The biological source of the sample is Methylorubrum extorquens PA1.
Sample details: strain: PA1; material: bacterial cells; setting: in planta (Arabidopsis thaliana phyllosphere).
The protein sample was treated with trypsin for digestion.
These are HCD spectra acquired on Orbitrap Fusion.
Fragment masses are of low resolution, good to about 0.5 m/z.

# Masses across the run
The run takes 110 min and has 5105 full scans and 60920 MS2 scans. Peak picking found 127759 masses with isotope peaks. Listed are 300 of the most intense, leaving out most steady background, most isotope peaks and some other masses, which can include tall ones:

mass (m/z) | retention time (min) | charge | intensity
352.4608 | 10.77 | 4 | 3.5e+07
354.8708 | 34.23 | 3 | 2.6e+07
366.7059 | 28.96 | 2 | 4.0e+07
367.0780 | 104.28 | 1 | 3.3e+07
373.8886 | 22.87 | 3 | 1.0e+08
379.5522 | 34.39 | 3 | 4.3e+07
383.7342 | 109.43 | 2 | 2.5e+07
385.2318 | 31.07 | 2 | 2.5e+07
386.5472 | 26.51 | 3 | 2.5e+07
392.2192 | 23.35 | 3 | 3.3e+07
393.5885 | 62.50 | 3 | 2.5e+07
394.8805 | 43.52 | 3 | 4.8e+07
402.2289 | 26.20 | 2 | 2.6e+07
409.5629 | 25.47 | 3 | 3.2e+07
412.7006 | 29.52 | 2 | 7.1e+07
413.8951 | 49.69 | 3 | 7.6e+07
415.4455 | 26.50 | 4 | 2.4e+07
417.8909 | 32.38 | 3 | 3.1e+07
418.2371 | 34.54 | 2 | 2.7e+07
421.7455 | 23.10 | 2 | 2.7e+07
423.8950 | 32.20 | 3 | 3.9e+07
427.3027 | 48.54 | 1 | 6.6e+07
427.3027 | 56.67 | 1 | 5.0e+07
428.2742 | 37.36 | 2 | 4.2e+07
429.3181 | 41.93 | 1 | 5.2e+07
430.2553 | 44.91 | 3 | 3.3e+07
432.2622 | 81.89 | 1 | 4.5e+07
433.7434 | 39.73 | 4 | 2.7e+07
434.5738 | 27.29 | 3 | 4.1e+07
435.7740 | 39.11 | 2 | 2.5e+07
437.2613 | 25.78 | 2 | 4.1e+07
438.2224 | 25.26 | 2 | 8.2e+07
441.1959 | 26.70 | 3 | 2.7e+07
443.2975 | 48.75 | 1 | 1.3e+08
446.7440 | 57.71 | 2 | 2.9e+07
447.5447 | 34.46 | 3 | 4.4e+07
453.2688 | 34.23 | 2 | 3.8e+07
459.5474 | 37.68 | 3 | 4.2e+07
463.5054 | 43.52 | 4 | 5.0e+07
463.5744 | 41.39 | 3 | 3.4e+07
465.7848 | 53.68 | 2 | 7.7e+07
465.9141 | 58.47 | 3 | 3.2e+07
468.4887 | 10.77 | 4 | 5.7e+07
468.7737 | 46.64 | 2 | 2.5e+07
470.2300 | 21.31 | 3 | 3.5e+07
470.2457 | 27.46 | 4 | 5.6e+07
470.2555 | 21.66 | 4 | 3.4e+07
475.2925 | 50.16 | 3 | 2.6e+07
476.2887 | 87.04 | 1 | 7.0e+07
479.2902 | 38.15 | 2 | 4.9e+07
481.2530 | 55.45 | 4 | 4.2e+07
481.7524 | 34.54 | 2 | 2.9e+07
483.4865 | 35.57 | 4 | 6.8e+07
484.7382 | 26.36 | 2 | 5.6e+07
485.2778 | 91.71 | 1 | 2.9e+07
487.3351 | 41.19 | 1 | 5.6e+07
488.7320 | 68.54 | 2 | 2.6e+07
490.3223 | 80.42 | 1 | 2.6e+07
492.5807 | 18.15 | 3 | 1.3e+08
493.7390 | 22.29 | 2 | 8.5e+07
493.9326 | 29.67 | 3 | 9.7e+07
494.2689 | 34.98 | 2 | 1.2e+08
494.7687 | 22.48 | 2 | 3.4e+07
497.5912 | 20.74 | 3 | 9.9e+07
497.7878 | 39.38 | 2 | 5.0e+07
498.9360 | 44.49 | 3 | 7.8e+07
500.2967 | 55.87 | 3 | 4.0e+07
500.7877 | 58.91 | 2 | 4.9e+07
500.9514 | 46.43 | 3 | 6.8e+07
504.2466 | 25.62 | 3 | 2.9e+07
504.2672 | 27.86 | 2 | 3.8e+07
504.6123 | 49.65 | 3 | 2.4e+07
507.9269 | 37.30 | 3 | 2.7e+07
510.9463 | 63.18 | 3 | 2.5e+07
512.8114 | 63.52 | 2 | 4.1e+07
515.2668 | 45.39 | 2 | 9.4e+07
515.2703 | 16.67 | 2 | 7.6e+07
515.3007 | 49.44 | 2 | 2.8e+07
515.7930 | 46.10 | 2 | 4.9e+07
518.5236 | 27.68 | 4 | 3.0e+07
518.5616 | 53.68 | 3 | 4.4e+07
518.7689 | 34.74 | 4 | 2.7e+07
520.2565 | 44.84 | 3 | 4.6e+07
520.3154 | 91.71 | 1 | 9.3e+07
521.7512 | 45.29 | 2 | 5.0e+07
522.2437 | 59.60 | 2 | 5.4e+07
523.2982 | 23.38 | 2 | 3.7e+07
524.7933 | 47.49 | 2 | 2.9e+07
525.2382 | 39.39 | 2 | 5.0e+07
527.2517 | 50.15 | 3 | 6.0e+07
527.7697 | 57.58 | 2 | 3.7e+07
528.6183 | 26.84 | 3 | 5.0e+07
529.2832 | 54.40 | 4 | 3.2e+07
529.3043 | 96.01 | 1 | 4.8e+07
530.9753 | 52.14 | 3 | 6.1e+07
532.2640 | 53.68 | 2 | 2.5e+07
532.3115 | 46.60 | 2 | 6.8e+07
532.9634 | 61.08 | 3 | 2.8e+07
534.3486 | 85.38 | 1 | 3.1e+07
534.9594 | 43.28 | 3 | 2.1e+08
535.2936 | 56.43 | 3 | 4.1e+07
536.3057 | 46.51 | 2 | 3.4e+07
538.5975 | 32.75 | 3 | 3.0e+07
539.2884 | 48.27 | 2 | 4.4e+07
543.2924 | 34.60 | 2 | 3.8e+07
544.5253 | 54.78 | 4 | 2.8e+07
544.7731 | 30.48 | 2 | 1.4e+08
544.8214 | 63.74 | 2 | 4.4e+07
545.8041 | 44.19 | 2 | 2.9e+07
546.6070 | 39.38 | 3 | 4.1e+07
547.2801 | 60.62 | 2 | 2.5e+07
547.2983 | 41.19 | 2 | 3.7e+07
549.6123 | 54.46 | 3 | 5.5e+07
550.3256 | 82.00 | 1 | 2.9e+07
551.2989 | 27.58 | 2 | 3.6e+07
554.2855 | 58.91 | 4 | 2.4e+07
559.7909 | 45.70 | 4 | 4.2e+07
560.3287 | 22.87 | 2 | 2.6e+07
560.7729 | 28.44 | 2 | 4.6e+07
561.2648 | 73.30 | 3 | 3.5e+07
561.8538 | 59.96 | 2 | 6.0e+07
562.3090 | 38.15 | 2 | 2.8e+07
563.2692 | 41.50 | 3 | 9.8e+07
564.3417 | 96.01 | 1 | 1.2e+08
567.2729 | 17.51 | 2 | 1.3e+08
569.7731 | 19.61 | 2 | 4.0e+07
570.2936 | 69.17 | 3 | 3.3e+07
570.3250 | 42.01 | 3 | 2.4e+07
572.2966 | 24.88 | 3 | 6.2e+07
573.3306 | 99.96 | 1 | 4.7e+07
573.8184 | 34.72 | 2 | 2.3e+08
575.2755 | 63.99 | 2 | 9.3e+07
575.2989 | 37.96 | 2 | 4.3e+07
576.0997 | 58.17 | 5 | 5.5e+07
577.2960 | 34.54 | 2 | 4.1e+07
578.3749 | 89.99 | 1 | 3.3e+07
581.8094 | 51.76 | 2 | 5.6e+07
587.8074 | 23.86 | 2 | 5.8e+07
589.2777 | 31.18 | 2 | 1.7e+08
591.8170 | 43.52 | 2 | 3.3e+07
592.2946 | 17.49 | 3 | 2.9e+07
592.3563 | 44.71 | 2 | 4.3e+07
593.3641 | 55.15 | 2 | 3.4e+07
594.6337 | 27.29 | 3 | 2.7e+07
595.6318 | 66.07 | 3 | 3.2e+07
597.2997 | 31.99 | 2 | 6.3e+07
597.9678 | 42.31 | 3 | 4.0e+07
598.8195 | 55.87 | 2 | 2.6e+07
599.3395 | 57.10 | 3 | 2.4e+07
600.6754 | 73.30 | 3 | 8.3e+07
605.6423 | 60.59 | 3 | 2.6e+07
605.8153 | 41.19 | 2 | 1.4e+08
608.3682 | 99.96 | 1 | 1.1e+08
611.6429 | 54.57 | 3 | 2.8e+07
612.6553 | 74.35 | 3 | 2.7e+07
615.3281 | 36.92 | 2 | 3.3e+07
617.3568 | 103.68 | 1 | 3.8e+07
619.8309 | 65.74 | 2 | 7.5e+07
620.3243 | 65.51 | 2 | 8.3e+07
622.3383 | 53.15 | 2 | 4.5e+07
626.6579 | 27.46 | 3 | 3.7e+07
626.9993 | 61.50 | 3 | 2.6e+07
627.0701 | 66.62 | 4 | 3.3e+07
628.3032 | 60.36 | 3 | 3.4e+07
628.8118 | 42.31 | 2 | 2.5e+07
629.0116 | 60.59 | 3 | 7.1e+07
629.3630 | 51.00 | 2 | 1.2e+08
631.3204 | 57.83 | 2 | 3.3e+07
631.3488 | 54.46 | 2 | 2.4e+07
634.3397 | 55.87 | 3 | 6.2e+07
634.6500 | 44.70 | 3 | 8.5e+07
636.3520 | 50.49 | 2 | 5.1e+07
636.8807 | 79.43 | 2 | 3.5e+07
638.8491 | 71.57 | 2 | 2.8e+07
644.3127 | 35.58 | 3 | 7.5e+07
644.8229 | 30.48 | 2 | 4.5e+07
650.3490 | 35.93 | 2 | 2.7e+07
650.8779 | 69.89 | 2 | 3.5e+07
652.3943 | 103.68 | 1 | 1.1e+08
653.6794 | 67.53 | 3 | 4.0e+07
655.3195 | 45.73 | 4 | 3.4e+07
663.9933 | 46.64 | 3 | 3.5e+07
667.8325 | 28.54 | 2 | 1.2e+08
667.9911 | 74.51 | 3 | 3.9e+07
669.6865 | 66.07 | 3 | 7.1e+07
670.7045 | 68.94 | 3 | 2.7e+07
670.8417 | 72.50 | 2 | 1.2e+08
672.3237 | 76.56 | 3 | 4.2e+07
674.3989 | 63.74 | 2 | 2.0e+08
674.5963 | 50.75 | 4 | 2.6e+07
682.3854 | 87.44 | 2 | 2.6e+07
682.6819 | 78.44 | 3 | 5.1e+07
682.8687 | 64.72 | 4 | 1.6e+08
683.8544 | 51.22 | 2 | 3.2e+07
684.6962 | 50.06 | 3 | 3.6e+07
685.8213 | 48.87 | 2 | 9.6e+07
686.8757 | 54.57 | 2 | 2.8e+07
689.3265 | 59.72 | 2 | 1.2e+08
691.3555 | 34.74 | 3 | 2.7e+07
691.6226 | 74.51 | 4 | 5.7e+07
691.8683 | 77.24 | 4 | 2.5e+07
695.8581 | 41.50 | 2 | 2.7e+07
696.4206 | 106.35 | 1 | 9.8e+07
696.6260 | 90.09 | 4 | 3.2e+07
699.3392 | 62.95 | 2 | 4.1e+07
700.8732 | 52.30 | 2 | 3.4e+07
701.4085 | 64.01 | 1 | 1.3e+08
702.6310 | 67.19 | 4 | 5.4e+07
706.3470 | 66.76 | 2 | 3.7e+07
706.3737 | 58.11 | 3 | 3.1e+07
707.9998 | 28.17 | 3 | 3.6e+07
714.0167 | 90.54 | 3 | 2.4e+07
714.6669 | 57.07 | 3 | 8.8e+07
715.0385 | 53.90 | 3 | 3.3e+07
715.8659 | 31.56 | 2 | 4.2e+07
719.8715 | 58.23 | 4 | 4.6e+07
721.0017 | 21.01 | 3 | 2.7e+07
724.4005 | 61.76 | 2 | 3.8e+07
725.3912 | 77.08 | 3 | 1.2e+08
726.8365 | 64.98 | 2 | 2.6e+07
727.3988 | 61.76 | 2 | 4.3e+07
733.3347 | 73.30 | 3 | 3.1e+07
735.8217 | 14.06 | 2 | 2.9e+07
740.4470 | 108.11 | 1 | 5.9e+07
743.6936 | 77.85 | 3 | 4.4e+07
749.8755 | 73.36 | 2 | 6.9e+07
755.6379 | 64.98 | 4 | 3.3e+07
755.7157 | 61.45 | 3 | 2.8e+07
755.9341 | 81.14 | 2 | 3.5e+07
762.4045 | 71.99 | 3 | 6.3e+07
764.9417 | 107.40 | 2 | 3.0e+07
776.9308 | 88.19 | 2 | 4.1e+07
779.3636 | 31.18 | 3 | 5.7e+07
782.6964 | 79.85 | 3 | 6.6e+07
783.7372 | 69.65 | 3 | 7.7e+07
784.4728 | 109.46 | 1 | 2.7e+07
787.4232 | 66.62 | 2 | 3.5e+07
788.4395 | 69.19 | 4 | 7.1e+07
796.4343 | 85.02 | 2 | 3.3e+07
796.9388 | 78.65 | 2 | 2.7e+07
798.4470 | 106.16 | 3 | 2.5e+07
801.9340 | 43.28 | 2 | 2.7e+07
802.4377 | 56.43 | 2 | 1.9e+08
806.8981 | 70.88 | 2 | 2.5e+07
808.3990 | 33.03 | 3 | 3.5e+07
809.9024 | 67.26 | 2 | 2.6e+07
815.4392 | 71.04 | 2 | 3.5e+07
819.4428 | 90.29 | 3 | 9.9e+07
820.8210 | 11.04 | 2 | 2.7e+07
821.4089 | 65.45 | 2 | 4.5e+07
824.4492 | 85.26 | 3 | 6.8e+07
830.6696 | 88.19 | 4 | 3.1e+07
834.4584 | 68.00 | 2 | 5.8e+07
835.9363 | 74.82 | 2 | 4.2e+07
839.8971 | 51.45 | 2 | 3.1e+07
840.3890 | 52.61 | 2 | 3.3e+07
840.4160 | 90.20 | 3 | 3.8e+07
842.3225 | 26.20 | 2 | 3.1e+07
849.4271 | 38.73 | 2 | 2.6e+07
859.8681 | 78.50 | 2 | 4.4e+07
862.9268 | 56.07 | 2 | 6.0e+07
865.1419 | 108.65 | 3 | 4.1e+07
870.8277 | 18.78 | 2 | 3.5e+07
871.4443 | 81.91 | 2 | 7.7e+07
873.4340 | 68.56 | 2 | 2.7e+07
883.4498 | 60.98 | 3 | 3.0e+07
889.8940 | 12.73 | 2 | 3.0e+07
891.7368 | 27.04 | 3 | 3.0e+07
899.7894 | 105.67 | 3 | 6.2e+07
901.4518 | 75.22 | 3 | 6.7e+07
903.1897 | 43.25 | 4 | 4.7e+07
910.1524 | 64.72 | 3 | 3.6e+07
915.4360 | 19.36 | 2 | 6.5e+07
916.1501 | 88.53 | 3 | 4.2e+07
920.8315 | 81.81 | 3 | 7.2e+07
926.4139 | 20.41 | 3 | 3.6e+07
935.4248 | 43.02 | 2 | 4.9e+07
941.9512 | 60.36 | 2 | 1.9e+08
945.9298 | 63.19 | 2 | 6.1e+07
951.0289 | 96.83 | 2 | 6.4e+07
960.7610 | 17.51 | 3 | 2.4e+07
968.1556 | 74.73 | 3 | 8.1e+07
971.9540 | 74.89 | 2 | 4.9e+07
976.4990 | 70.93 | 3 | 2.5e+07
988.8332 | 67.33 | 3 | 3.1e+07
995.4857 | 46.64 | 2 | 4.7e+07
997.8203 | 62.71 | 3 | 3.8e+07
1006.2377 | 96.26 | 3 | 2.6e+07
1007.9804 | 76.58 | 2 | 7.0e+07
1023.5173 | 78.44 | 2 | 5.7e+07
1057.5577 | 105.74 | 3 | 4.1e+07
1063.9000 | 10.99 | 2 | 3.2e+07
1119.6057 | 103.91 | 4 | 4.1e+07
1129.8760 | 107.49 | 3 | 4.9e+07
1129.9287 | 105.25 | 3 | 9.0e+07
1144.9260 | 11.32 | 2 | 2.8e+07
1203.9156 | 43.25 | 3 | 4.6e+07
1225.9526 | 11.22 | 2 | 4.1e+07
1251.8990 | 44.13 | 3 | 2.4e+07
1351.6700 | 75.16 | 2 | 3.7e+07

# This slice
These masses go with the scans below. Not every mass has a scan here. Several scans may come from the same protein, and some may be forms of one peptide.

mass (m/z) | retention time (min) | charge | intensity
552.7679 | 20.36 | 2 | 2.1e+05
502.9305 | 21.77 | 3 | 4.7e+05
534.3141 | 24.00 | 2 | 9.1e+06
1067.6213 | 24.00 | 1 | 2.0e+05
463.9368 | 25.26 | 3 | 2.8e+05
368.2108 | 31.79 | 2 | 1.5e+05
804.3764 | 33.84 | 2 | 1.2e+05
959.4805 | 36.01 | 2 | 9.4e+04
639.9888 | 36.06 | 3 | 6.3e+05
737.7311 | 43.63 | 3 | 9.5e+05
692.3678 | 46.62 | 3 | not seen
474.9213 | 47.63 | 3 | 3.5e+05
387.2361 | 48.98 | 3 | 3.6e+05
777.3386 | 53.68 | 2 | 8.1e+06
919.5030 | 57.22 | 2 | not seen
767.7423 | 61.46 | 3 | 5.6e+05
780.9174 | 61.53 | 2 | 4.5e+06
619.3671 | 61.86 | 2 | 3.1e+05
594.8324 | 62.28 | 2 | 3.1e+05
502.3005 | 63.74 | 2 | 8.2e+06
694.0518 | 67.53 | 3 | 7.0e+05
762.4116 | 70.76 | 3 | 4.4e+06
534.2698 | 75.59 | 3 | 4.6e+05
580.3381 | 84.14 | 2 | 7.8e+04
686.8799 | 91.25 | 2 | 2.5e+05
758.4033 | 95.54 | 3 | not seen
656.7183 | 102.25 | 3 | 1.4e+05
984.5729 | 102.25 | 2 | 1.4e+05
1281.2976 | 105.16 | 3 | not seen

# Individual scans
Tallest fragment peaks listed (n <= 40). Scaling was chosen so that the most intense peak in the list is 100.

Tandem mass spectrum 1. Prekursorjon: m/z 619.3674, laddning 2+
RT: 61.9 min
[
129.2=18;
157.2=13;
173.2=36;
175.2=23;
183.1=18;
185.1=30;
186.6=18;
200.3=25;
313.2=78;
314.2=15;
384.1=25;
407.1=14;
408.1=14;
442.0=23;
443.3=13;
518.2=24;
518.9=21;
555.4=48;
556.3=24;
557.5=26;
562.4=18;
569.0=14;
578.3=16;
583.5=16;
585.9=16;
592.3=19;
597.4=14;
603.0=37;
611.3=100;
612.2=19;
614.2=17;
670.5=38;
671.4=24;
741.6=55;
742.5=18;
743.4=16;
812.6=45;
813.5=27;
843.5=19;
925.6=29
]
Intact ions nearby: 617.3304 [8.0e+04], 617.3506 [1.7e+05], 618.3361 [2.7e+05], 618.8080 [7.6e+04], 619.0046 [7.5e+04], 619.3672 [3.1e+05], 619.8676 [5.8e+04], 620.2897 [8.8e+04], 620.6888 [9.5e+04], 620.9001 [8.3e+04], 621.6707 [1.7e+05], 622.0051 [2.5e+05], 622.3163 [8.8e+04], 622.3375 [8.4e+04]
Putative peptide: LAQLAADLPAVR
Posterior probability: 0.99
Could also be: nothing close
Fragment annotation:
a2+ or y1-H2O+ 157.2
y1+ 175.2
b2+ 185.1
b3+ 313.2
y8++ 407.1
y5+ 555.4
precursor-NH3++ 611.3
y6+ 670.5
y7+ 741.6
y7+ isotope 742.5
y8+ 812.6
y8+ isotope 813.5
y9+ 925.6

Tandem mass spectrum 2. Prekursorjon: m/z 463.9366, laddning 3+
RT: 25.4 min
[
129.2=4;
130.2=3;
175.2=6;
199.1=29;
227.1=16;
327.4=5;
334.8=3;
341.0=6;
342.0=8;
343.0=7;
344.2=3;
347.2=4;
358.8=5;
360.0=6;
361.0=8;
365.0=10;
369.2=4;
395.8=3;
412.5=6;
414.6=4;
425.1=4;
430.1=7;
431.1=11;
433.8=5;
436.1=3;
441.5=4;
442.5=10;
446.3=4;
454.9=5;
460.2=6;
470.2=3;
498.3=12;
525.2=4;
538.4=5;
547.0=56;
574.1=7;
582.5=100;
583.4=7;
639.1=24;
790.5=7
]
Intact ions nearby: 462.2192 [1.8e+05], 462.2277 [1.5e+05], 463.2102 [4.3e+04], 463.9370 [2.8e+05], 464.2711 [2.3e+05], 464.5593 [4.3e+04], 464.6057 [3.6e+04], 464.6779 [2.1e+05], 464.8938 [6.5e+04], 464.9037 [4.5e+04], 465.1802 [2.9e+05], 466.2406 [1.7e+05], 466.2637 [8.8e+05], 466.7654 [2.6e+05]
Putative peptide: ILAPTSPNRAPPR
Posterior probability: 0.99
Could also be: nothing close
Fragment annotation:
y1+ 175.2
a2+ 199.1
b2+ 227.1
y10+++ 365.0
y3+ 369.2
y9++ 498.3
y10++ 547.0
y11++ 582.5
y12++ 639.1

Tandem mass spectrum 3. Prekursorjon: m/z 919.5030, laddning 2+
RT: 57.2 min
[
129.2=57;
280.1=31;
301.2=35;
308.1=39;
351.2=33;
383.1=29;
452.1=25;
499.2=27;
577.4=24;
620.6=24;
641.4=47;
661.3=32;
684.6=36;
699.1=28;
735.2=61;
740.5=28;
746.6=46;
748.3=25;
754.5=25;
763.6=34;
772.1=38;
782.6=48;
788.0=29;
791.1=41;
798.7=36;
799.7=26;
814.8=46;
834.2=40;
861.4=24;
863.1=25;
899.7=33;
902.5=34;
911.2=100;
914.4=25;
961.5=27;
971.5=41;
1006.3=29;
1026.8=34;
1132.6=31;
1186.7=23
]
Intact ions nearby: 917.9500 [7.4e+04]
Putative peptide: KEQGPLTLC[Carbamidomethyl]AVIQRPGA
Posterior probability: 0.90
Could also be: nothing close
Fragment annotation:
y2-H2O+ 129.2
y4-NH3+ 383.1
y6+ 641.4
y7+ 740.5
b7+ 754.5
y15++ 791.1
y9+ 971.5

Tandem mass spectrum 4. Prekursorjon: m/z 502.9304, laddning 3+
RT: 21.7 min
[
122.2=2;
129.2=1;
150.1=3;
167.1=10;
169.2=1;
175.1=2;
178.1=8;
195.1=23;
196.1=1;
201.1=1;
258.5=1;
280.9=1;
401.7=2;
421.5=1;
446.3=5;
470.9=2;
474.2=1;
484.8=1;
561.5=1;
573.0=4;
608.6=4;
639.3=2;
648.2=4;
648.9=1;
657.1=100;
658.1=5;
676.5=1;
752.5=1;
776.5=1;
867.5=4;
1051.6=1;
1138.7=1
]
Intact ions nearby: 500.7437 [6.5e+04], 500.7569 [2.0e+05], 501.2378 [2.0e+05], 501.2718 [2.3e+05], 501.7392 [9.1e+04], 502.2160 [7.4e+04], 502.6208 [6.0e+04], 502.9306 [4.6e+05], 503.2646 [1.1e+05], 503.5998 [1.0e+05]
Putative peptide: GHPAAQLRDDALSR
Posterior probability: 0.99
Could also be: nothing close
Fragment annotation:
a2+ 167.1
b2-NH3+ 178.1
b2+ 195.1
y4+ 446.3
y10++ 573.0
y11++ 608.6
y12++ 657.1

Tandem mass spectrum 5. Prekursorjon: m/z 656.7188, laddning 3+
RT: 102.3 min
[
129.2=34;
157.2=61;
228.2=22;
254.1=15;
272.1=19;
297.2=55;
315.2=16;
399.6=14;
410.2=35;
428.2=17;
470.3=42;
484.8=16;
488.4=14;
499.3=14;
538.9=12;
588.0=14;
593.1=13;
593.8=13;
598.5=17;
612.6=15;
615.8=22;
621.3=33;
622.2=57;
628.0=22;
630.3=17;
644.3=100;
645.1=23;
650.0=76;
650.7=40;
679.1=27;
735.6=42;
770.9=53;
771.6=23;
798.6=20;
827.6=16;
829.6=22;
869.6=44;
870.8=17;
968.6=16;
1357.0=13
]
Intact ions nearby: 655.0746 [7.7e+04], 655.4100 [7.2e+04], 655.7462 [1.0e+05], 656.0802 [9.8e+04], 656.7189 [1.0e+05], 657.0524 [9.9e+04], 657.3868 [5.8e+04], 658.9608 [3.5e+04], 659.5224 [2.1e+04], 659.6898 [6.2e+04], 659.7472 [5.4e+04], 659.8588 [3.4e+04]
Putative peptide: [Carbamyl]-LASIALDGTDVASIKPLLK
Posterior probability: 0.90
Could also be: nothing close
Fragment annotation:
a1+ or y1-H2O+ 129.2
b1+ 157.2
b2+ 228.2
b3-H2O+ 297.2
b3+ 315.2
b4-H2O+ 410.2
b4+ 428.2
y4+ 470.3
y9++ or y14-H2O+++ 484.8
b5+ 499.3
y11++ 593.1
y5+ 598.5
y12-H2O++ or b6+ 612.6
y12++ 621.3
precursor-H2O+++ 650.7
y13++ 679.1
y14++ 735.6
y15++ 770.9
y7+ 798.6
y16++ 827.6
y8+ 869.6
y8+ isotope 870.8
y9+ 968.6

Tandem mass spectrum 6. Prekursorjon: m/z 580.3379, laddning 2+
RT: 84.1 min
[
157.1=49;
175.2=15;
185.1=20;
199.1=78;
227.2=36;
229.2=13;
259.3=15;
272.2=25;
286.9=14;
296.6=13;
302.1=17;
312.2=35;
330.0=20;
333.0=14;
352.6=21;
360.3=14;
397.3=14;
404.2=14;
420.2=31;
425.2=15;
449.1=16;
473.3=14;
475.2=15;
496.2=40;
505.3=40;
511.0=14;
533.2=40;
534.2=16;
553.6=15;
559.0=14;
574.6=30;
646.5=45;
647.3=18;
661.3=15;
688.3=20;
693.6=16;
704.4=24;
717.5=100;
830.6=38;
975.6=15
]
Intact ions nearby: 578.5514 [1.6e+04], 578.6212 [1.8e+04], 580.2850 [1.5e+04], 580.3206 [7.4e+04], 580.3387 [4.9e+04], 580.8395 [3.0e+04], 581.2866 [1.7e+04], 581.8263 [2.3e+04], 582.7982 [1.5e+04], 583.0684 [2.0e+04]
Putative peptide: ESLIALLSGTR
Posterior probability: 0.99
Could also be: nothing close
Fragment annotation:
y1-H2O+ 157.1
y1+ 175.2
b2-H2O+ 199.1
y2-NH3+ 259.3
b3-H2O+ 312.2
y4+ 420.2
b4-H2O+ 425.2
b5-H2O+ 496.2
y5+ 533.2
y5+ isotope 534.2
y6+ 646.5
y6+ isotope 647.3
y7+ 717.5
y8+ 830.6

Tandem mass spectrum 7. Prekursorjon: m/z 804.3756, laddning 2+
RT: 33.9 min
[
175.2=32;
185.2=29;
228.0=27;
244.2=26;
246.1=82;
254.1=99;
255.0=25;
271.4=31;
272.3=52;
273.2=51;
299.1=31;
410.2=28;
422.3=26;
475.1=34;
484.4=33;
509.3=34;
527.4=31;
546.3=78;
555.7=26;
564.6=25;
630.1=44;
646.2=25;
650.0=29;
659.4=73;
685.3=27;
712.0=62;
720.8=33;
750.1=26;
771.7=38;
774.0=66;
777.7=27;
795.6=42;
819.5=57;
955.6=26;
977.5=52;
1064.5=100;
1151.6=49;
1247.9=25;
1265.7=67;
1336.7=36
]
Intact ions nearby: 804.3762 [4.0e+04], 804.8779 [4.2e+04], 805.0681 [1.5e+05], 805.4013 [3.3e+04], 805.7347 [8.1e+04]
Putative peptide: ASLANSSGTC[Carbamidomethyl]LANDAR
Posterior probability: 0.99
Could also be: nothing close
Fragment annotation:
y1+ 175.2
a3+ 244.2
y2+ 246.1
b3-H2O+ 254.1
b3+ 272.3
b6-NH3+ 527.4
y5+ 546.3
y6+ 659.4
precursor-H2O++ 795.6
y7+ 819.5
y9+ 977.5
y10+ 1064.5
y11+ 1151.6
y12+ 1265.7
y13+ 1336.7

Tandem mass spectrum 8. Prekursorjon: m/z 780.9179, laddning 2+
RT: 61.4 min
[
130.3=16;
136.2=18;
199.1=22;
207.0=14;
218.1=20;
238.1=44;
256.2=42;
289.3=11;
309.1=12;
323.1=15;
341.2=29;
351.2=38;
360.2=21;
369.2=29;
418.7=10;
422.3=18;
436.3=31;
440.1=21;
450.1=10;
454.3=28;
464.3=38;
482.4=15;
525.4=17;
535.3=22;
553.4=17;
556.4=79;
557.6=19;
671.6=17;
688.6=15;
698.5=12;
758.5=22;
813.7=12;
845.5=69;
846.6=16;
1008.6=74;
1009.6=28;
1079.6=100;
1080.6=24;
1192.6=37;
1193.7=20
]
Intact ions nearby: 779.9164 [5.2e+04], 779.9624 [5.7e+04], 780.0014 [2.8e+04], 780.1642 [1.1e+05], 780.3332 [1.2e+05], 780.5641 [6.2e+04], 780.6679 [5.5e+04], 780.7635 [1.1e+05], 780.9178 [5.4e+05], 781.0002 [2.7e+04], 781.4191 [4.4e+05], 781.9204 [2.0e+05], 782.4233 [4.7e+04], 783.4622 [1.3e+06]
Putative peptide: GPTLLAYSSDPVAAAK
Posterior probability: 0.99
Could also be: nothing close
Fragment annotation:
Imm-Y 136.2
y2+ 218.1
b3+ 256.2
y3+ 289.3
a4+ 341.2
b4-H2O+ 351.2
y4+ 360.2
b4+ 369.2
a5+ 454.3
b5-H2O+ 464.3
b5+ 482.4
a6+ 525.4
b6-H2O+ 535.3
b6+ 553.4
y6+ 556.4
y7+ 671.6
b7-H2O+ 698.5
y8+ 758.5
y9+ 845.5
y9+ isotope 846.6
y10+ 1008.6
y10+ isotope 1009.6
y11+ 1079.6
y11+ isotope 1080.6
y12+ 1192.6
y12+ isotope 1193.7

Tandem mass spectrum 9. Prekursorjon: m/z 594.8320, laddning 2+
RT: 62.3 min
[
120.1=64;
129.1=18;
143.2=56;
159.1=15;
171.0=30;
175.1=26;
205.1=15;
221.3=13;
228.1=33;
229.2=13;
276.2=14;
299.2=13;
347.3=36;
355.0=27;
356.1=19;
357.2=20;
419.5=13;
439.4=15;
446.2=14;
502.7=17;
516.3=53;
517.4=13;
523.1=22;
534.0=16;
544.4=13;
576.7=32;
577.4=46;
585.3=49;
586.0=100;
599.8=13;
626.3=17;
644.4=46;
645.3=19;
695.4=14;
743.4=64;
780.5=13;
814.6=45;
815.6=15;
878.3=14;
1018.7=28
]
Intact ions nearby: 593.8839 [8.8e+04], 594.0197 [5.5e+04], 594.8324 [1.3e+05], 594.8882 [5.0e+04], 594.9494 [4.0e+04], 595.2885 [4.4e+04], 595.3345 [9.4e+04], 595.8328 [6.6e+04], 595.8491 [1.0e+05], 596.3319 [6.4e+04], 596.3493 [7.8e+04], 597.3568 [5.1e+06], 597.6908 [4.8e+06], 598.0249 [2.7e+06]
Putative peptide: VAGFAVQPMLR
Posterior probability: 0.99
Could also be: nothing close
Fragment annotation:
Imm-F 120.1
a2+ 143.2
b2+ 171.0
y1+ 175.1
b3+ 228.1
b4-H2O+ 357.2
b5+ 446.2
y4+ 516.3
y4+ isotope 517.4
precursor-H2O++ 586.0
y5-H2O+ 626.3
y5+ 644.4
y5+ isotope 645.3
y6+ 743.4
y7+ 814.6
y7+ isotope 815.6
y9+ 1018.7

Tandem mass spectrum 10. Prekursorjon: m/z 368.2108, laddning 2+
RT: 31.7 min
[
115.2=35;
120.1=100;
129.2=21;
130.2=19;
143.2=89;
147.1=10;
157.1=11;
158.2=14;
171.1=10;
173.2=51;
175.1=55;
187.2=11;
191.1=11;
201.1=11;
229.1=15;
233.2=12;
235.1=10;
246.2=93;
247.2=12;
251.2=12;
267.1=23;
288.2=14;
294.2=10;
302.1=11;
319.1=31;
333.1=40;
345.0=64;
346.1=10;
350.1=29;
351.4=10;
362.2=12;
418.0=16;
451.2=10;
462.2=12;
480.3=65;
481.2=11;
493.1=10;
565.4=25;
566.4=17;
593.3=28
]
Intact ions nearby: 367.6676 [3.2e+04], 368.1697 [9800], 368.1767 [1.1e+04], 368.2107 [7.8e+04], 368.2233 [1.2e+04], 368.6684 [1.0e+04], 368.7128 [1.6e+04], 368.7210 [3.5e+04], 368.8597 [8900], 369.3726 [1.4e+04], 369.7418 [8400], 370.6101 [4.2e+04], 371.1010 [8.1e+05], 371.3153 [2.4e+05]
Putative peptide: AALFSAR
Posterior probability: 0.99
Could also be: nothing close
Fragment annotation:
a2+ 115.2
Imm-F 120.1
b2+ 143.2
y1-H2O+ 157.1
y1+ 175.1
y2-NH3+ 229.1
y2+ 246.2
y3+ 333.1
y4+ 480.3
y4+ isotope 481.2
y5+ 593.3

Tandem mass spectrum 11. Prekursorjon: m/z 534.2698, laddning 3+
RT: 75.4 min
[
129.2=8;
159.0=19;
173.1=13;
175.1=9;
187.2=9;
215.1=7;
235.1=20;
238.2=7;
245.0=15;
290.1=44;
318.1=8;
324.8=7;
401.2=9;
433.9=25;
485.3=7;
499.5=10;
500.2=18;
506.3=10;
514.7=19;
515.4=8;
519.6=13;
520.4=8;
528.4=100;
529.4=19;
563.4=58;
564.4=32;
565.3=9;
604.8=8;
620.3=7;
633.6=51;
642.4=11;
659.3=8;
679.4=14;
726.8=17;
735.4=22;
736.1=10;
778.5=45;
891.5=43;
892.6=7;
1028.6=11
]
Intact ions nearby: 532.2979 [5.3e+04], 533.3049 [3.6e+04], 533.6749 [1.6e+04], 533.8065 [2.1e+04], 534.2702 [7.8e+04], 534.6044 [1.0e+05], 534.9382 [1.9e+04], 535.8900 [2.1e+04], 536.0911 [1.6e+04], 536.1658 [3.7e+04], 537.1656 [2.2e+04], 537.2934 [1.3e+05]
Putative peptide: MWGTPHLVDFIER
Posterior probability: 0.99
Could also be: nothing close
Fragment annotation:
Imm-W 159.0
y1+ 175.1
a2+ 290.1
b2+ 318.1
y8++ 514.7
b9++ 519.6
precursor-H2O+++ 528.4
y9++ 563.4
y4+ 564.4
y4+ isotope 565.3
y10-H2O++ 604.8
y11-H2O++ 633.6
y11++ 642.4
y5+ 679.4
y12++ 735.4
y6+ 778.5
y7+ 891.5
y7+ isotope 892.6
y8+ 1028.6

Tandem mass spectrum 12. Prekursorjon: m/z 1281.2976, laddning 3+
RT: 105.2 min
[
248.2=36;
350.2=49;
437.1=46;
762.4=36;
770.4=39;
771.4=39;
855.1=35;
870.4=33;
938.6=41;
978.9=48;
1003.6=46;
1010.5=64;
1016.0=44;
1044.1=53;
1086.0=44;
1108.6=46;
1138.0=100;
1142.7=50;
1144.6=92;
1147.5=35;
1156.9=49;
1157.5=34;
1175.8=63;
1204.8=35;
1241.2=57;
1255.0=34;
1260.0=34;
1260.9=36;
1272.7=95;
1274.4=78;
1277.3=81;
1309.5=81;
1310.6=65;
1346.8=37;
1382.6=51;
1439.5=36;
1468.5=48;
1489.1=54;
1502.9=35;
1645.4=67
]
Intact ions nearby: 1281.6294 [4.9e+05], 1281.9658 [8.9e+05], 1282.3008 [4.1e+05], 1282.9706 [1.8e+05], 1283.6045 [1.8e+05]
Putative peptide: AYDVSFSLGDGLRPGSIADANDAAQFAELETLGELTK
Posterior probability: 0.60
Could also be: something unlisted - 0.40
Fragment annotation:
y2+ 248.2
b3+ 350.2
b7+ 770.4
y9+ 1003.6
b23++ 1147.5
y25++ 1309.5

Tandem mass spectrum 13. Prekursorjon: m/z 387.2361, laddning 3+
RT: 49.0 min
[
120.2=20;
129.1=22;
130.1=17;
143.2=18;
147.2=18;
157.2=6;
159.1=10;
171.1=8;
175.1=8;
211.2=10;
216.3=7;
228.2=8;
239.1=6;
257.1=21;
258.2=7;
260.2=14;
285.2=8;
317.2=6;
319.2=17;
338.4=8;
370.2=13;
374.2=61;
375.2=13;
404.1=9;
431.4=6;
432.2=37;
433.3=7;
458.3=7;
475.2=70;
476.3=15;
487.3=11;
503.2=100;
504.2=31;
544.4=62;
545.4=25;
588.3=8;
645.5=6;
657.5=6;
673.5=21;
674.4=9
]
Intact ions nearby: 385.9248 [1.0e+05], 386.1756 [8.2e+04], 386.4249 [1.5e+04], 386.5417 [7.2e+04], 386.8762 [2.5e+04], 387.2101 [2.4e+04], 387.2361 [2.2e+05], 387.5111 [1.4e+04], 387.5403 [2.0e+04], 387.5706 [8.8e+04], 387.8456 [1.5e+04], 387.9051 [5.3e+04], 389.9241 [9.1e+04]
Putative peptide: RAFGALGIGGLK
Posterior probability: 0.99
Could also be: nothing close
Fragment annotation:
a1+ or y1-H2O+ 129.1
y1+ 147.2
y3++ 159.1
b2-NH3+ 211.2
b2+ 228.2
y2+ 260.2
y3+ 317.2
y4+ 374.2
b4+ 432.2
b4+ isotope 433.3
a5+ 475.2
y5+ 487.3
b5+ 503.2
b5+ isotope 504.2
y6+ 544.4
y6+ isotope 545.4
y7+ 657.5
b7+ 673.5
b7+ isotope 674.4

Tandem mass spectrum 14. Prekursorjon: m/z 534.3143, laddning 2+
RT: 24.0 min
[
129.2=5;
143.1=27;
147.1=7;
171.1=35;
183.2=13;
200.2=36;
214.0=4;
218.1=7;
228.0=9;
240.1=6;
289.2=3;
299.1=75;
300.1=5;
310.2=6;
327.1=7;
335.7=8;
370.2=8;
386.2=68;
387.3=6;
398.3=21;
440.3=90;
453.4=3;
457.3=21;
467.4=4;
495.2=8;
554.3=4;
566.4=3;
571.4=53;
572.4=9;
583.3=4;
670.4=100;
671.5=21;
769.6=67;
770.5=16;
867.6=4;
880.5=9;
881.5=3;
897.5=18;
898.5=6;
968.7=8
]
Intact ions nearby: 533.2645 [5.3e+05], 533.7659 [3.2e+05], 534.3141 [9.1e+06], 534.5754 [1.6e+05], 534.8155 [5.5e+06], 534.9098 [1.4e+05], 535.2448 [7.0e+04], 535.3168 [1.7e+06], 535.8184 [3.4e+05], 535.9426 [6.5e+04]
Putative peptide: VAQVVNAPAAK
Posterior probability: 0.99
Could also be: nothing close
Fragment annotation:
y1-H2O+ 129.2
a2+ 143.1
y1+ 147.1
b2+ 171.1
y2-H2O+ 200.2
y2+ 218.1
y3+ 289.2
b3+ 299.1
y7++ 335.7
a4+ 370.2
y4+ 386.2
y4+ isotope 387.3
b4+ 398.3
y5+ 457.3
y6-NH3+ 554.3
y6+ 571.4
y6+ isotope 572.4
a6+ 583.3
y7+ 670.4
y7+ isotope 671.5
y8+ 769.6
y8+ isotope 770.5
y9-NH3+ 880.5
y9-NH3+ isotope 881.5
y9+ 897.5
y9+ isotope 898.5
y10+ 968.7

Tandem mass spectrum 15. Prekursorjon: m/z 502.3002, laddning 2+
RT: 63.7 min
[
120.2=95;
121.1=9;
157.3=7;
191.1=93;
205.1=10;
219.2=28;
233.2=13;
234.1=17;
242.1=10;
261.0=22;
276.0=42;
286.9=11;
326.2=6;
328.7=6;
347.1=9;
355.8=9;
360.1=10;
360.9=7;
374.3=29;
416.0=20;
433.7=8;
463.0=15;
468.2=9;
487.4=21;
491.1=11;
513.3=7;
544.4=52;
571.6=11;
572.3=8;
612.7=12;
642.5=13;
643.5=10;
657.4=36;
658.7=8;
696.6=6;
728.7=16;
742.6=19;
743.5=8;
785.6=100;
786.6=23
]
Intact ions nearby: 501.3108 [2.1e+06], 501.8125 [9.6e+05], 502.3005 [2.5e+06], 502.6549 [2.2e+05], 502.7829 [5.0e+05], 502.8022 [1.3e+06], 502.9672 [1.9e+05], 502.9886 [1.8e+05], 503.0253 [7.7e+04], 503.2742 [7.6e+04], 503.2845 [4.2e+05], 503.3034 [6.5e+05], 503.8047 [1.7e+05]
Compared with scan 13, this peptide measures about 156.10 Da lighter. The peaks in common include scan 13's y4+, y5+, y6+ and y7+. Moved by the same mass: that scan's b4+ to 276.0 (b3+ here), b5+ to 347.1 (b4+ here).
Putative peptide: AFGALGIGGLK
Posterior probability: 0.99
Could also be: nothing close
Fragment annotation:
Imm-F 120.2
a2+ 191.1
b2+ 219.2
b3+ 276.0
b4+ 347.1
y4+ 374.3
y5+ 487.4
y6+ 544.4
y7+ 657.4
y9+ 785.6
y9+ isotope 786.6

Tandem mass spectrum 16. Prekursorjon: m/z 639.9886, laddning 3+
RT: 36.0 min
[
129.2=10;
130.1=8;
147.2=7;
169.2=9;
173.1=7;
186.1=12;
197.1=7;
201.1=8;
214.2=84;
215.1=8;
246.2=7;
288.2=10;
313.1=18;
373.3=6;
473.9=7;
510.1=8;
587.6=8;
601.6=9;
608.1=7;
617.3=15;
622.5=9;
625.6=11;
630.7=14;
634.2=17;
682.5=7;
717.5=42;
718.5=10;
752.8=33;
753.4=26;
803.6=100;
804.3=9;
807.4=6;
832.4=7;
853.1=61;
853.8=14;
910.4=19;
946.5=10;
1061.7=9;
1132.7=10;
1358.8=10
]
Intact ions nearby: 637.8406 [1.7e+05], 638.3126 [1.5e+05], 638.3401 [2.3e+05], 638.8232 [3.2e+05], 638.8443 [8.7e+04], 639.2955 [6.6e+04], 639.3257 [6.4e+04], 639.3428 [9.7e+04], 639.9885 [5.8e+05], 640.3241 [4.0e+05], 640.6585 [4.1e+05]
Putative peptide: VNVTAAETADDASRAEAVK
Posterior probability: 0.99
Could also be: nothing close
Fragment annotation:
y1-H2O+ 129.2
y1+ 147.2
a2+ 186.1
b2-NH3+ 197.1
b2+ 214.2
y2+ 246.2
b3+ 313.1
y9++ 473.9
y12++ 617.3
precursor-H2O+++ 634.2
y14++ 717.5
y15++ 752.8
y16++ 803.6
y17++ 853.1
y18++ 910.4
y9+ 946.5
y10+ 1061.7
y11+ 1132.7

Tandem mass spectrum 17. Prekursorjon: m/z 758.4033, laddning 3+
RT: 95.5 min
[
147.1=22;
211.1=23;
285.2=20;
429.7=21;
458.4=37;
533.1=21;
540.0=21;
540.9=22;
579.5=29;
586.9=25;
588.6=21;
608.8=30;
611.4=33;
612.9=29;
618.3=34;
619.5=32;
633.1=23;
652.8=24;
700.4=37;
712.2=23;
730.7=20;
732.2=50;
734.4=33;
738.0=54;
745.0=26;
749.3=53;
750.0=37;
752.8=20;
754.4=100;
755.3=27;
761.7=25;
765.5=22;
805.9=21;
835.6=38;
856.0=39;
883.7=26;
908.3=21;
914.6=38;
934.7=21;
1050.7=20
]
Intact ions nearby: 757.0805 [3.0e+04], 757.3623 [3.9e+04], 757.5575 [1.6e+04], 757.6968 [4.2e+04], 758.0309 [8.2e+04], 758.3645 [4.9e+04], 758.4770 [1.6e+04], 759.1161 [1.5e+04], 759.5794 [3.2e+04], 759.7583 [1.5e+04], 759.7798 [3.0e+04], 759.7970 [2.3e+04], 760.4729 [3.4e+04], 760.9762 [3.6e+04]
Putative peptide: no reliable match

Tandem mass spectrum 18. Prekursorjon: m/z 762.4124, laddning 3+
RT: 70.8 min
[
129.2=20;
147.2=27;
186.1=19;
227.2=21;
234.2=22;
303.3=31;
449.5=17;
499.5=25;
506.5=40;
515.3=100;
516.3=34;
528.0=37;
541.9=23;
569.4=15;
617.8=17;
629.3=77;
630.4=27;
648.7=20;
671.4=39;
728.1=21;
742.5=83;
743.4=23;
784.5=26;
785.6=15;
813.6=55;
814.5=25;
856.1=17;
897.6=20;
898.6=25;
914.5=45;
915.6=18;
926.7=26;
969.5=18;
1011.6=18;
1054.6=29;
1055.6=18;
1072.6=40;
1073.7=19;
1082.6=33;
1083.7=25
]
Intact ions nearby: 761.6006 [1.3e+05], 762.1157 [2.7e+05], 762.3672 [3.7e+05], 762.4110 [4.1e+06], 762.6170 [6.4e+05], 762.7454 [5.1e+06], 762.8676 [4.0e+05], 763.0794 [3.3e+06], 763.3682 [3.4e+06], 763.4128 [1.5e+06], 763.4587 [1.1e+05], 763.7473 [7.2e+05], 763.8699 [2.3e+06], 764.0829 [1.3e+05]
Putative peptide: TNDKLVILGGAMGTTALNPDGVK
Posterior probability: 0.99
Could also be: nothing close
Fragment annotation:
y1-H2O+ 129.2
y1+ 147.2
y3+ 303.3
b8++ 449.5
b10++ 506.5
y5+ 515.3
y5+ isotope 516.3
y11-H2O++ 528.0
b11++ 541.9
y6+ 629.3
y6+ isotope 630.4
b6+ 671.4
b15-H2O++ 728.1
y7+ 742.5
y7+ isotope 743.4
b7+ 784.5
b7+ isotope 785.6
y8+ 813.6
y8+ isotope 814.5
b8+ 897.6
y9+ 914.5
y9+ isotope 915.6
b10+ 1011.6
y11-H2O+ 1054.6
y11-H2O+ isotope 1055.6
y11+ 1072.6
y11+ isotope 1073.7
b11+ 1082.6
b11+ isotope 1083.7

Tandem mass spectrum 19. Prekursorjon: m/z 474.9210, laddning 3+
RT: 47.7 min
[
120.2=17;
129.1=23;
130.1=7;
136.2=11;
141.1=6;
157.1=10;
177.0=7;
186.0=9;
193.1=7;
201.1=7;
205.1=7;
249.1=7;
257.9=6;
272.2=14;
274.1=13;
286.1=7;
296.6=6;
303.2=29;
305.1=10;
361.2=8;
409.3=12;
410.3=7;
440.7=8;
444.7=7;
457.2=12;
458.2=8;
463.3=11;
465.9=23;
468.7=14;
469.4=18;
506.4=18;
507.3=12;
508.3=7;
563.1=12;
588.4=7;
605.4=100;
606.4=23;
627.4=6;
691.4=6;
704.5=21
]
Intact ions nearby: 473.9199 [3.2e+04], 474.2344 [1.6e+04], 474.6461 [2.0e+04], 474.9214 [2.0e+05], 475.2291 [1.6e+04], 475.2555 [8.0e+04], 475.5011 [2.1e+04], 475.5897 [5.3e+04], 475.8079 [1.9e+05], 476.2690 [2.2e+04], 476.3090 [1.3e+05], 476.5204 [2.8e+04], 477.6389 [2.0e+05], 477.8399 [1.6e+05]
Putative peptide: AGGFTGDIVPVHPR
Posterior probability: 0.99
Could also be: nothing close
Fragment annotation:
Imm-F 120.2
b2+ 129.1
y1-H2O+ 157.1
y2+ 272.2
y5++ 303.2
y3+ 409.3
y5+ 605.4
y6+ 704.5

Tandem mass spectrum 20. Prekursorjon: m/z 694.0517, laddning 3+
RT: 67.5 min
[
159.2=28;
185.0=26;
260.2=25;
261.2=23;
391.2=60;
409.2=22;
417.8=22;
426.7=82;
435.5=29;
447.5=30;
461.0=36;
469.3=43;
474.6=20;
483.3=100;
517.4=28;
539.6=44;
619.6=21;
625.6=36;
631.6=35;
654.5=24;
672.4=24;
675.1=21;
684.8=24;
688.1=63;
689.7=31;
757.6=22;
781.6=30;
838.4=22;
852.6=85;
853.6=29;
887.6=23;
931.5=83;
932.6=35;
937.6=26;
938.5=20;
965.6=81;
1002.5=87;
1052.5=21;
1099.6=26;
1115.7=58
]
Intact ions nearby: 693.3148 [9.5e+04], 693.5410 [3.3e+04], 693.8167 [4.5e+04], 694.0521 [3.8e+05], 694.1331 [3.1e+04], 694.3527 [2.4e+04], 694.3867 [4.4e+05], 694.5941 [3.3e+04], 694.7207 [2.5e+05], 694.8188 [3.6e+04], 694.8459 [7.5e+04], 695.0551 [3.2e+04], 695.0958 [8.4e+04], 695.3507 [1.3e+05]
Putative peptide: APVRDAAGNILADGDAVTLIK
Posterior probability: 0.90
Could also be: nothing close
Fragment annotation:
y2+ 260.2
b9++ 426.7
y4+ or b10-H2O++ 474.6
b10++ 483.3
b11++ or b5+ 539.6
precursor-H2O+++ 688.1
b9+ 852.6
b9+ isotope 853.6
y9+ 931.5
y9+ isotope 932.6
b10+ 965.6
y10+ 1002.5
y11+ 1115.7

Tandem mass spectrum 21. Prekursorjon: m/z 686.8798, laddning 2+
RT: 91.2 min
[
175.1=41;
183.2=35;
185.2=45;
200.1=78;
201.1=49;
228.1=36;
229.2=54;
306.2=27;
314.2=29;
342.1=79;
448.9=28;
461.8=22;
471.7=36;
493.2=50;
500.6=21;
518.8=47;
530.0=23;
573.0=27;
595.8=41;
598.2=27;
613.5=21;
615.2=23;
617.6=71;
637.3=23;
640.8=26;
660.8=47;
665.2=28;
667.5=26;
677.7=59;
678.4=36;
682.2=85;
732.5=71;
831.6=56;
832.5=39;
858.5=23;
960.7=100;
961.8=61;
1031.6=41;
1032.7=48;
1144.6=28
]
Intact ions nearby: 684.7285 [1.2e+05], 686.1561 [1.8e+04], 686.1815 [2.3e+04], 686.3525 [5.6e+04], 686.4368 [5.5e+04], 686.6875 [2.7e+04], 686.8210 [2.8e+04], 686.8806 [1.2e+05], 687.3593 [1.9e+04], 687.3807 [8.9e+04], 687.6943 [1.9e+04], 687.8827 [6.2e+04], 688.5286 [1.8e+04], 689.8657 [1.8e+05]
Putative peptide: IDLAEVDVVLMR
Posterior probability: 0.99
Could also be: nothing close
Fragment annotation:
y1+ 175.1
b2+ 229.2
y2+ 306.2
a3+ 314.2
b3+ 342.1
y10++ 573.0
a6+ 613.5
y5+ 617.6
precursor-H2O++ 677.7
y6+ 732.5
y7+ 831.6
y7+ isotope 832.5
y8+ 960.7
y8+ isotope 961.8
y9+ 1031.6
y10+ 1144.6

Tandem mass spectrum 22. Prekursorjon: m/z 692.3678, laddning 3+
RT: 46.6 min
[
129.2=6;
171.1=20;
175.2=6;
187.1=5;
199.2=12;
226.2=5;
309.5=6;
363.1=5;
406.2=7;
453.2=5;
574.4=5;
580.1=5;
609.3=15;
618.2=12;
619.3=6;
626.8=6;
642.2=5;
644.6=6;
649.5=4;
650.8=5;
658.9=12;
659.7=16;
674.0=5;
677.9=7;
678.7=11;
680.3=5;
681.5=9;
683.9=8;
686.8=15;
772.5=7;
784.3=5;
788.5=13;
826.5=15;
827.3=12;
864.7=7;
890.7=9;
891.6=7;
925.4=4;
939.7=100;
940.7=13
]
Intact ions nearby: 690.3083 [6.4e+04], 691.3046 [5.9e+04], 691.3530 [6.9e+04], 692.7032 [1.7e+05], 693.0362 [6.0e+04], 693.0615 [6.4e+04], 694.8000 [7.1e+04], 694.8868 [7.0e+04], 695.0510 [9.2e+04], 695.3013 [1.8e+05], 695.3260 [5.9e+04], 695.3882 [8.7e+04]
Putative peptide: TPPKPRPPMTLAGLPDAC[Carbamidomethyl]R
Posterior probability: 0.99
Could also be: nothing close
Fragment annotation:
a2+ 171.1
y1+ 175.2
b2+ 199.2
b11++ 609.3
y5+ 618.2
y5+ isotope 619.3
b12++ 644.6
a6+ 649.5
y18+++ 658.9
precursor-H2O+++ 686.8
y7+ 788.5
y15++ or b16-H2O++ 826.5
y16++ 890.7

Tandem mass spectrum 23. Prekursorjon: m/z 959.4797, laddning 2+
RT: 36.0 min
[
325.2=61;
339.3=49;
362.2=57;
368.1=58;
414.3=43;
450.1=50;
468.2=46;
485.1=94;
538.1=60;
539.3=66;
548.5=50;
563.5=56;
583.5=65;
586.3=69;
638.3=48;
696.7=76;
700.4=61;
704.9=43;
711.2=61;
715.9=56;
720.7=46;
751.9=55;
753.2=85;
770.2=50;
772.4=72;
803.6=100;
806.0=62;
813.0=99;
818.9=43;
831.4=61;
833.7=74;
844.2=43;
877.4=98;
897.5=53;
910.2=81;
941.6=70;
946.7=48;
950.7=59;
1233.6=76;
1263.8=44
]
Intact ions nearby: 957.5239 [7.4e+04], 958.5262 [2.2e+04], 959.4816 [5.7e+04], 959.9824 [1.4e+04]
The same neutral mass as scan 16, at another charge and at about the same time. Recurring here: that scan's y9+, y15++, y16++ and y18++.
Putative peptide: VNVTAAETADDASRAEAVK
Posterior probability: 0.90
Could also be: nothing close
Fragment annotation:
b4+ 414.3
b5-NH3+ 468.2
b5+ 485.1
y15++ 753.2
y16++ 803.6
y8+ 831.4
y18++ 910.2
y9+ 946.7
precursor-H2O++ 950.7
y12+ 1233.6

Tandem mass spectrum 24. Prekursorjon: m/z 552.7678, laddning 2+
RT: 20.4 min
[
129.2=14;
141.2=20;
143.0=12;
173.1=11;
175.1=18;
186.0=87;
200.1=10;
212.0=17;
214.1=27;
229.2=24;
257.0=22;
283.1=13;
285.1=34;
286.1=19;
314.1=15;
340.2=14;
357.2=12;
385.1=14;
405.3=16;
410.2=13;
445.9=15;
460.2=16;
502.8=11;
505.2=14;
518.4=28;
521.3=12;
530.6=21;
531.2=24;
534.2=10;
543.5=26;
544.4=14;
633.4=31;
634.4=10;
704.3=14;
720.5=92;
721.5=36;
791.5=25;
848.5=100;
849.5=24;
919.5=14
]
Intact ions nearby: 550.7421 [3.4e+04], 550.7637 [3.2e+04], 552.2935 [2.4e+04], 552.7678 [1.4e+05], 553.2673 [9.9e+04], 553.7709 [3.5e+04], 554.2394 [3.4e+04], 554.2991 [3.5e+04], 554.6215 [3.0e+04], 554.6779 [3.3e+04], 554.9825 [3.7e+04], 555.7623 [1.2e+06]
Putative peptide: GGAAGASDLTER
Posterior probability: 0.99
Could also be: nothing close
Fragment annotation:
y1+ 175.1
b3+ 186.0
a4+ 229.2
b4+ 257.0
b5+ 314.1
b6+ 385.1
y3+ 405.3
y9++ 460.2
y4+ 518.4
y5+ 633.4
y5+ isotope 634.4
y6+ 720.5
y6+ isotope 721.5
y7+ 791.5
y8+ 848.5
y8+ isotope 849.5
y9+ 919.5

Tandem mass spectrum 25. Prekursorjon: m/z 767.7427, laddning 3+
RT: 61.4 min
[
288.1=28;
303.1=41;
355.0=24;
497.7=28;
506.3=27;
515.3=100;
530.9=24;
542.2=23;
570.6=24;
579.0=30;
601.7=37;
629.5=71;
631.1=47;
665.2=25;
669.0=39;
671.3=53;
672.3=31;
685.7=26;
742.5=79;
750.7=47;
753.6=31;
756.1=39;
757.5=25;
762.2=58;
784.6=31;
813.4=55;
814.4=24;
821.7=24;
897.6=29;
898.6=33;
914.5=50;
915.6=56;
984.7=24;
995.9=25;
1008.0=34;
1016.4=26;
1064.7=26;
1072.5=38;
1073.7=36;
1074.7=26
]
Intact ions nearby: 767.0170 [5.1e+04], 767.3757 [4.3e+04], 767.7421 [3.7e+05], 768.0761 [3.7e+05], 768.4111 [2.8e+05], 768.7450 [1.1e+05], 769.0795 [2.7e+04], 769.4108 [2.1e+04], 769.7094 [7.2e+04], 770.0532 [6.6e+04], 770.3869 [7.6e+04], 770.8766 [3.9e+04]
Against scan 18, this peptide measures about 15.99 Da heavier. Shared peaks include that scan's b10++, b11++, y5+, y6+, y7+, y8+, y9+ and y11+.
Putative peptide: TNDKLVILGGAM[Oxidation]GTTALNPDGVK
Posterior probability: 0.99
Could also be: nothing close
Fragment annotation:
y3+ or a3+ 303.1
b10++ 506.3
y5+ 515.3
b11++ 542.2
y6+ 629.5
b6+ 671.3
b14-H2O++ or b14-NH3++ 685.7
y7+ 742.5
b7+ 784.6
y8+ 813.4
y8+ isotope 814.4
b8+ 897.6
y9+ 914.5
b11-H2O+ 1064.7
y11+ 1072.5

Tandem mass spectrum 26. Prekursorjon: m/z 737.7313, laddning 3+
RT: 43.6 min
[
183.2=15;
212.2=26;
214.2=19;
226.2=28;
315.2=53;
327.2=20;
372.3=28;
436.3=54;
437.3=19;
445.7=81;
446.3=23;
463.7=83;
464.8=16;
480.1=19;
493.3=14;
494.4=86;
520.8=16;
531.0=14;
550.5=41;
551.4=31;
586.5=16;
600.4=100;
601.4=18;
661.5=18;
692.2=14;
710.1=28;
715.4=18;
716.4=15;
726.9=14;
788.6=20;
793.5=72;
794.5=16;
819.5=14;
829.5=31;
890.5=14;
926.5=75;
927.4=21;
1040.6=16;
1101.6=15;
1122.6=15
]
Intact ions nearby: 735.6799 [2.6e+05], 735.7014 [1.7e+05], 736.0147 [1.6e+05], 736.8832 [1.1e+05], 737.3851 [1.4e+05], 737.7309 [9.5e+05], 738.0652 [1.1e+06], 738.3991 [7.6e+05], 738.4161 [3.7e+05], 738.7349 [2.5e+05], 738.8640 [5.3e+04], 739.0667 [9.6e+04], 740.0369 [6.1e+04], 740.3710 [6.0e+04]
Putative peptide: GSVNPKPLPPLANPNDPSTPAK
Posterior probability: 0.99
Could also be: nothing close
Fragment annotation:
b3-H2O+ 226.2
y3+ 315.2
b9++ 445.7
y9++ 463.7
b10++ 494.4
y10++ 520.8
b12++ or y17+++ 586.5
y6+ 600.4
y6+ isotope 601.4
y13++ 661.5
b14++ 692.2
y14++ 710.1
y7+ 715.4
b8+ 793.5
b8+ isotope 794.5
y8+ 829.5
b9+ 890.5
y9+ 926.5
y10+ 1040.6

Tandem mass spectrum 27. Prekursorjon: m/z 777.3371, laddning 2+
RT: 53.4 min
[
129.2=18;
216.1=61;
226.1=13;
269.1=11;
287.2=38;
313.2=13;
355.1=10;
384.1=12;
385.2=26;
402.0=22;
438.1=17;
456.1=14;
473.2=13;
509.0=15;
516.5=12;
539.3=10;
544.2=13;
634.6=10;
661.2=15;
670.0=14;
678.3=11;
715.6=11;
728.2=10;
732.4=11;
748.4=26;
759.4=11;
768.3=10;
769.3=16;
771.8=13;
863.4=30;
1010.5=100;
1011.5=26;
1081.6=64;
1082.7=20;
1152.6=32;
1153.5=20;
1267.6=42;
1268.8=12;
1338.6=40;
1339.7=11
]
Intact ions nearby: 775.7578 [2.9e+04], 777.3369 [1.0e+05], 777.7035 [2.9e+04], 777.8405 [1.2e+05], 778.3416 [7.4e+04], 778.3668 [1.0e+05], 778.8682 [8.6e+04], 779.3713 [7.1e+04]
Putative peptide: not identified

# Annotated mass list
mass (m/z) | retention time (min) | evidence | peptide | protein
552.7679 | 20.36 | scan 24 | GGAAGASDLTER | gshB
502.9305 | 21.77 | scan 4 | GHPAAQLRDDALSR | thiC
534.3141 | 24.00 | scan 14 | VAQVVNAPAAK | rplJ
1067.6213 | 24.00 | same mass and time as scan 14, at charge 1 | VAQVVNAPAAK | rplJ
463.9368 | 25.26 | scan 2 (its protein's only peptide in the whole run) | ILAPTSPNRAPPR | Uncharacterized protein (A0A1P8QK64) (rests on one peptide)
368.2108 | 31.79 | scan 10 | AALFSAR | RNA 2',3'-cyclic phosphodiesterase (A0A2N9AL57)
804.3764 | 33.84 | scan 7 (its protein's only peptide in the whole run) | ASLANSSGTC[Carbamidomethyl]LANDAR | alr (rests on one peptide)
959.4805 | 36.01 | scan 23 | VNVTAAETADDASRAEAVK | mtdA
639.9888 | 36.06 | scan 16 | VNVTAAETADDASRAEAVK | mtdA
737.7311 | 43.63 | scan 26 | GSVNPKPLPPLANPNDPSTPAK | mepA
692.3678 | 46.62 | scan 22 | TPPKPRPPMTLAGLPDAC[Carbamidomethyl]R | mepA
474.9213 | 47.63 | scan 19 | AGGFTGDIVPVHPR | Bifunctional acetate--CoA ligase family protein/GNAT family N-acetyltransferase (A0AAX3WEL0)
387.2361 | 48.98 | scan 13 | RAFGALGIGGLK | mtdA
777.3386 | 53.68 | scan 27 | unlabelled | -
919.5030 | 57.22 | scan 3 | KEQGPLTLC[Carbamidomethyl]AVIQRPGA | ABC transporter ATPase (A0A2N9AJJ5)
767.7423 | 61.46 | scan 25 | TNDKLVILGGAM[Oxidation]GTTALNPDGVK | rplJ
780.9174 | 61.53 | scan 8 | GPTLLAYSSDPVAAAK | rplJ
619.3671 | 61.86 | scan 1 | LAQLAADLPAVR | Bifunctional acetate--CoA ligase family protein/GNAT family N-acetyltransferase (A0AAX3WEL0)
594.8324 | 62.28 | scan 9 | VAGFAVQPMLR | Bifunctional acetate--CoA ligase family protein/GNAT family N-acetyltransferase (A0AAX3WEL0)
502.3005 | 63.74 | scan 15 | AFGALGIGGLK | mtdA
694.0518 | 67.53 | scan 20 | APVRDAAGNILADGDAVTLIK | PhnA protein (A0A1S1P5M4)
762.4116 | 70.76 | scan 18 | TNDKLVILGGAMGTTALNPDGVK | rplJ
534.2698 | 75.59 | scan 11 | MWGTPHLVDFIER | mepA
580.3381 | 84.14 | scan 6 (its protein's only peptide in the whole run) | ESLIALLSGTR | LuxR family transcriptional regulator (A0A1S1NWP8) (rests on one peptide)
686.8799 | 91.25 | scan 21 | IDLAEVDVVLMR | gshB
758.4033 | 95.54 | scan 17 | unlabelled | -
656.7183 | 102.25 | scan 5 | [Carbamyl]-LASIALDGTDVASIKPLLK | rplJ
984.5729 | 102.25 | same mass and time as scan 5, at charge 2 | [Carbamyl]-LASIALDGTDVASIKPLLK | rplJ
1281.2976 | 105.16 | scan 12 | AYDVSFSLGDGLRPGSIADANDAAQFAELETLGELTK (uncertain) | thiC, if the peptide is right

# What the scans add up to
- Scans 1, 9 and 19: 3 peptides of Bifunctional acetate--CoA ligase family protein/GNAT family N-acetyltransferase (KEC54_27215, A0AAX3WEL0, Methylorubrum extorquens). These scans cover residues 37-50, 578-588 and 670-681 of its 900 residues.
- Scans 5, 8, 14, 18 and 25: 4 peptides of Large ribosomal subunit protein uL10 (rplJ, A9W8N6, Methylorubrum extorquens). These scans cover residues 57-91, 99-121 and 147-157 of its 172 residues.
- Scans 11, 22 and 26: 3 peptides of Penicillin-insensitive murein endopeptidase (mepA, A0AAX3WAX9, Methylorubrum extorquens). These scans cover residues 28-49, 97-109 and 285-303 of its 309 residues.
- Scans 13, 15, 16 and 23: 3 peptides of Methylenetetrahydrofolate dehydrogenase (mtdA, A0A1P8QVR4, Methylorubrum extorquens). These scans cover residues 170-188 and 245-256 of its 288 residues.
- Scans 21 and 24: 2 peptides of Glutathione synthetase (gshB, A0AAX3WL19, Methylorubrum extorquens). These scans cover residues 76-87 and 238-249 of its 320 residues.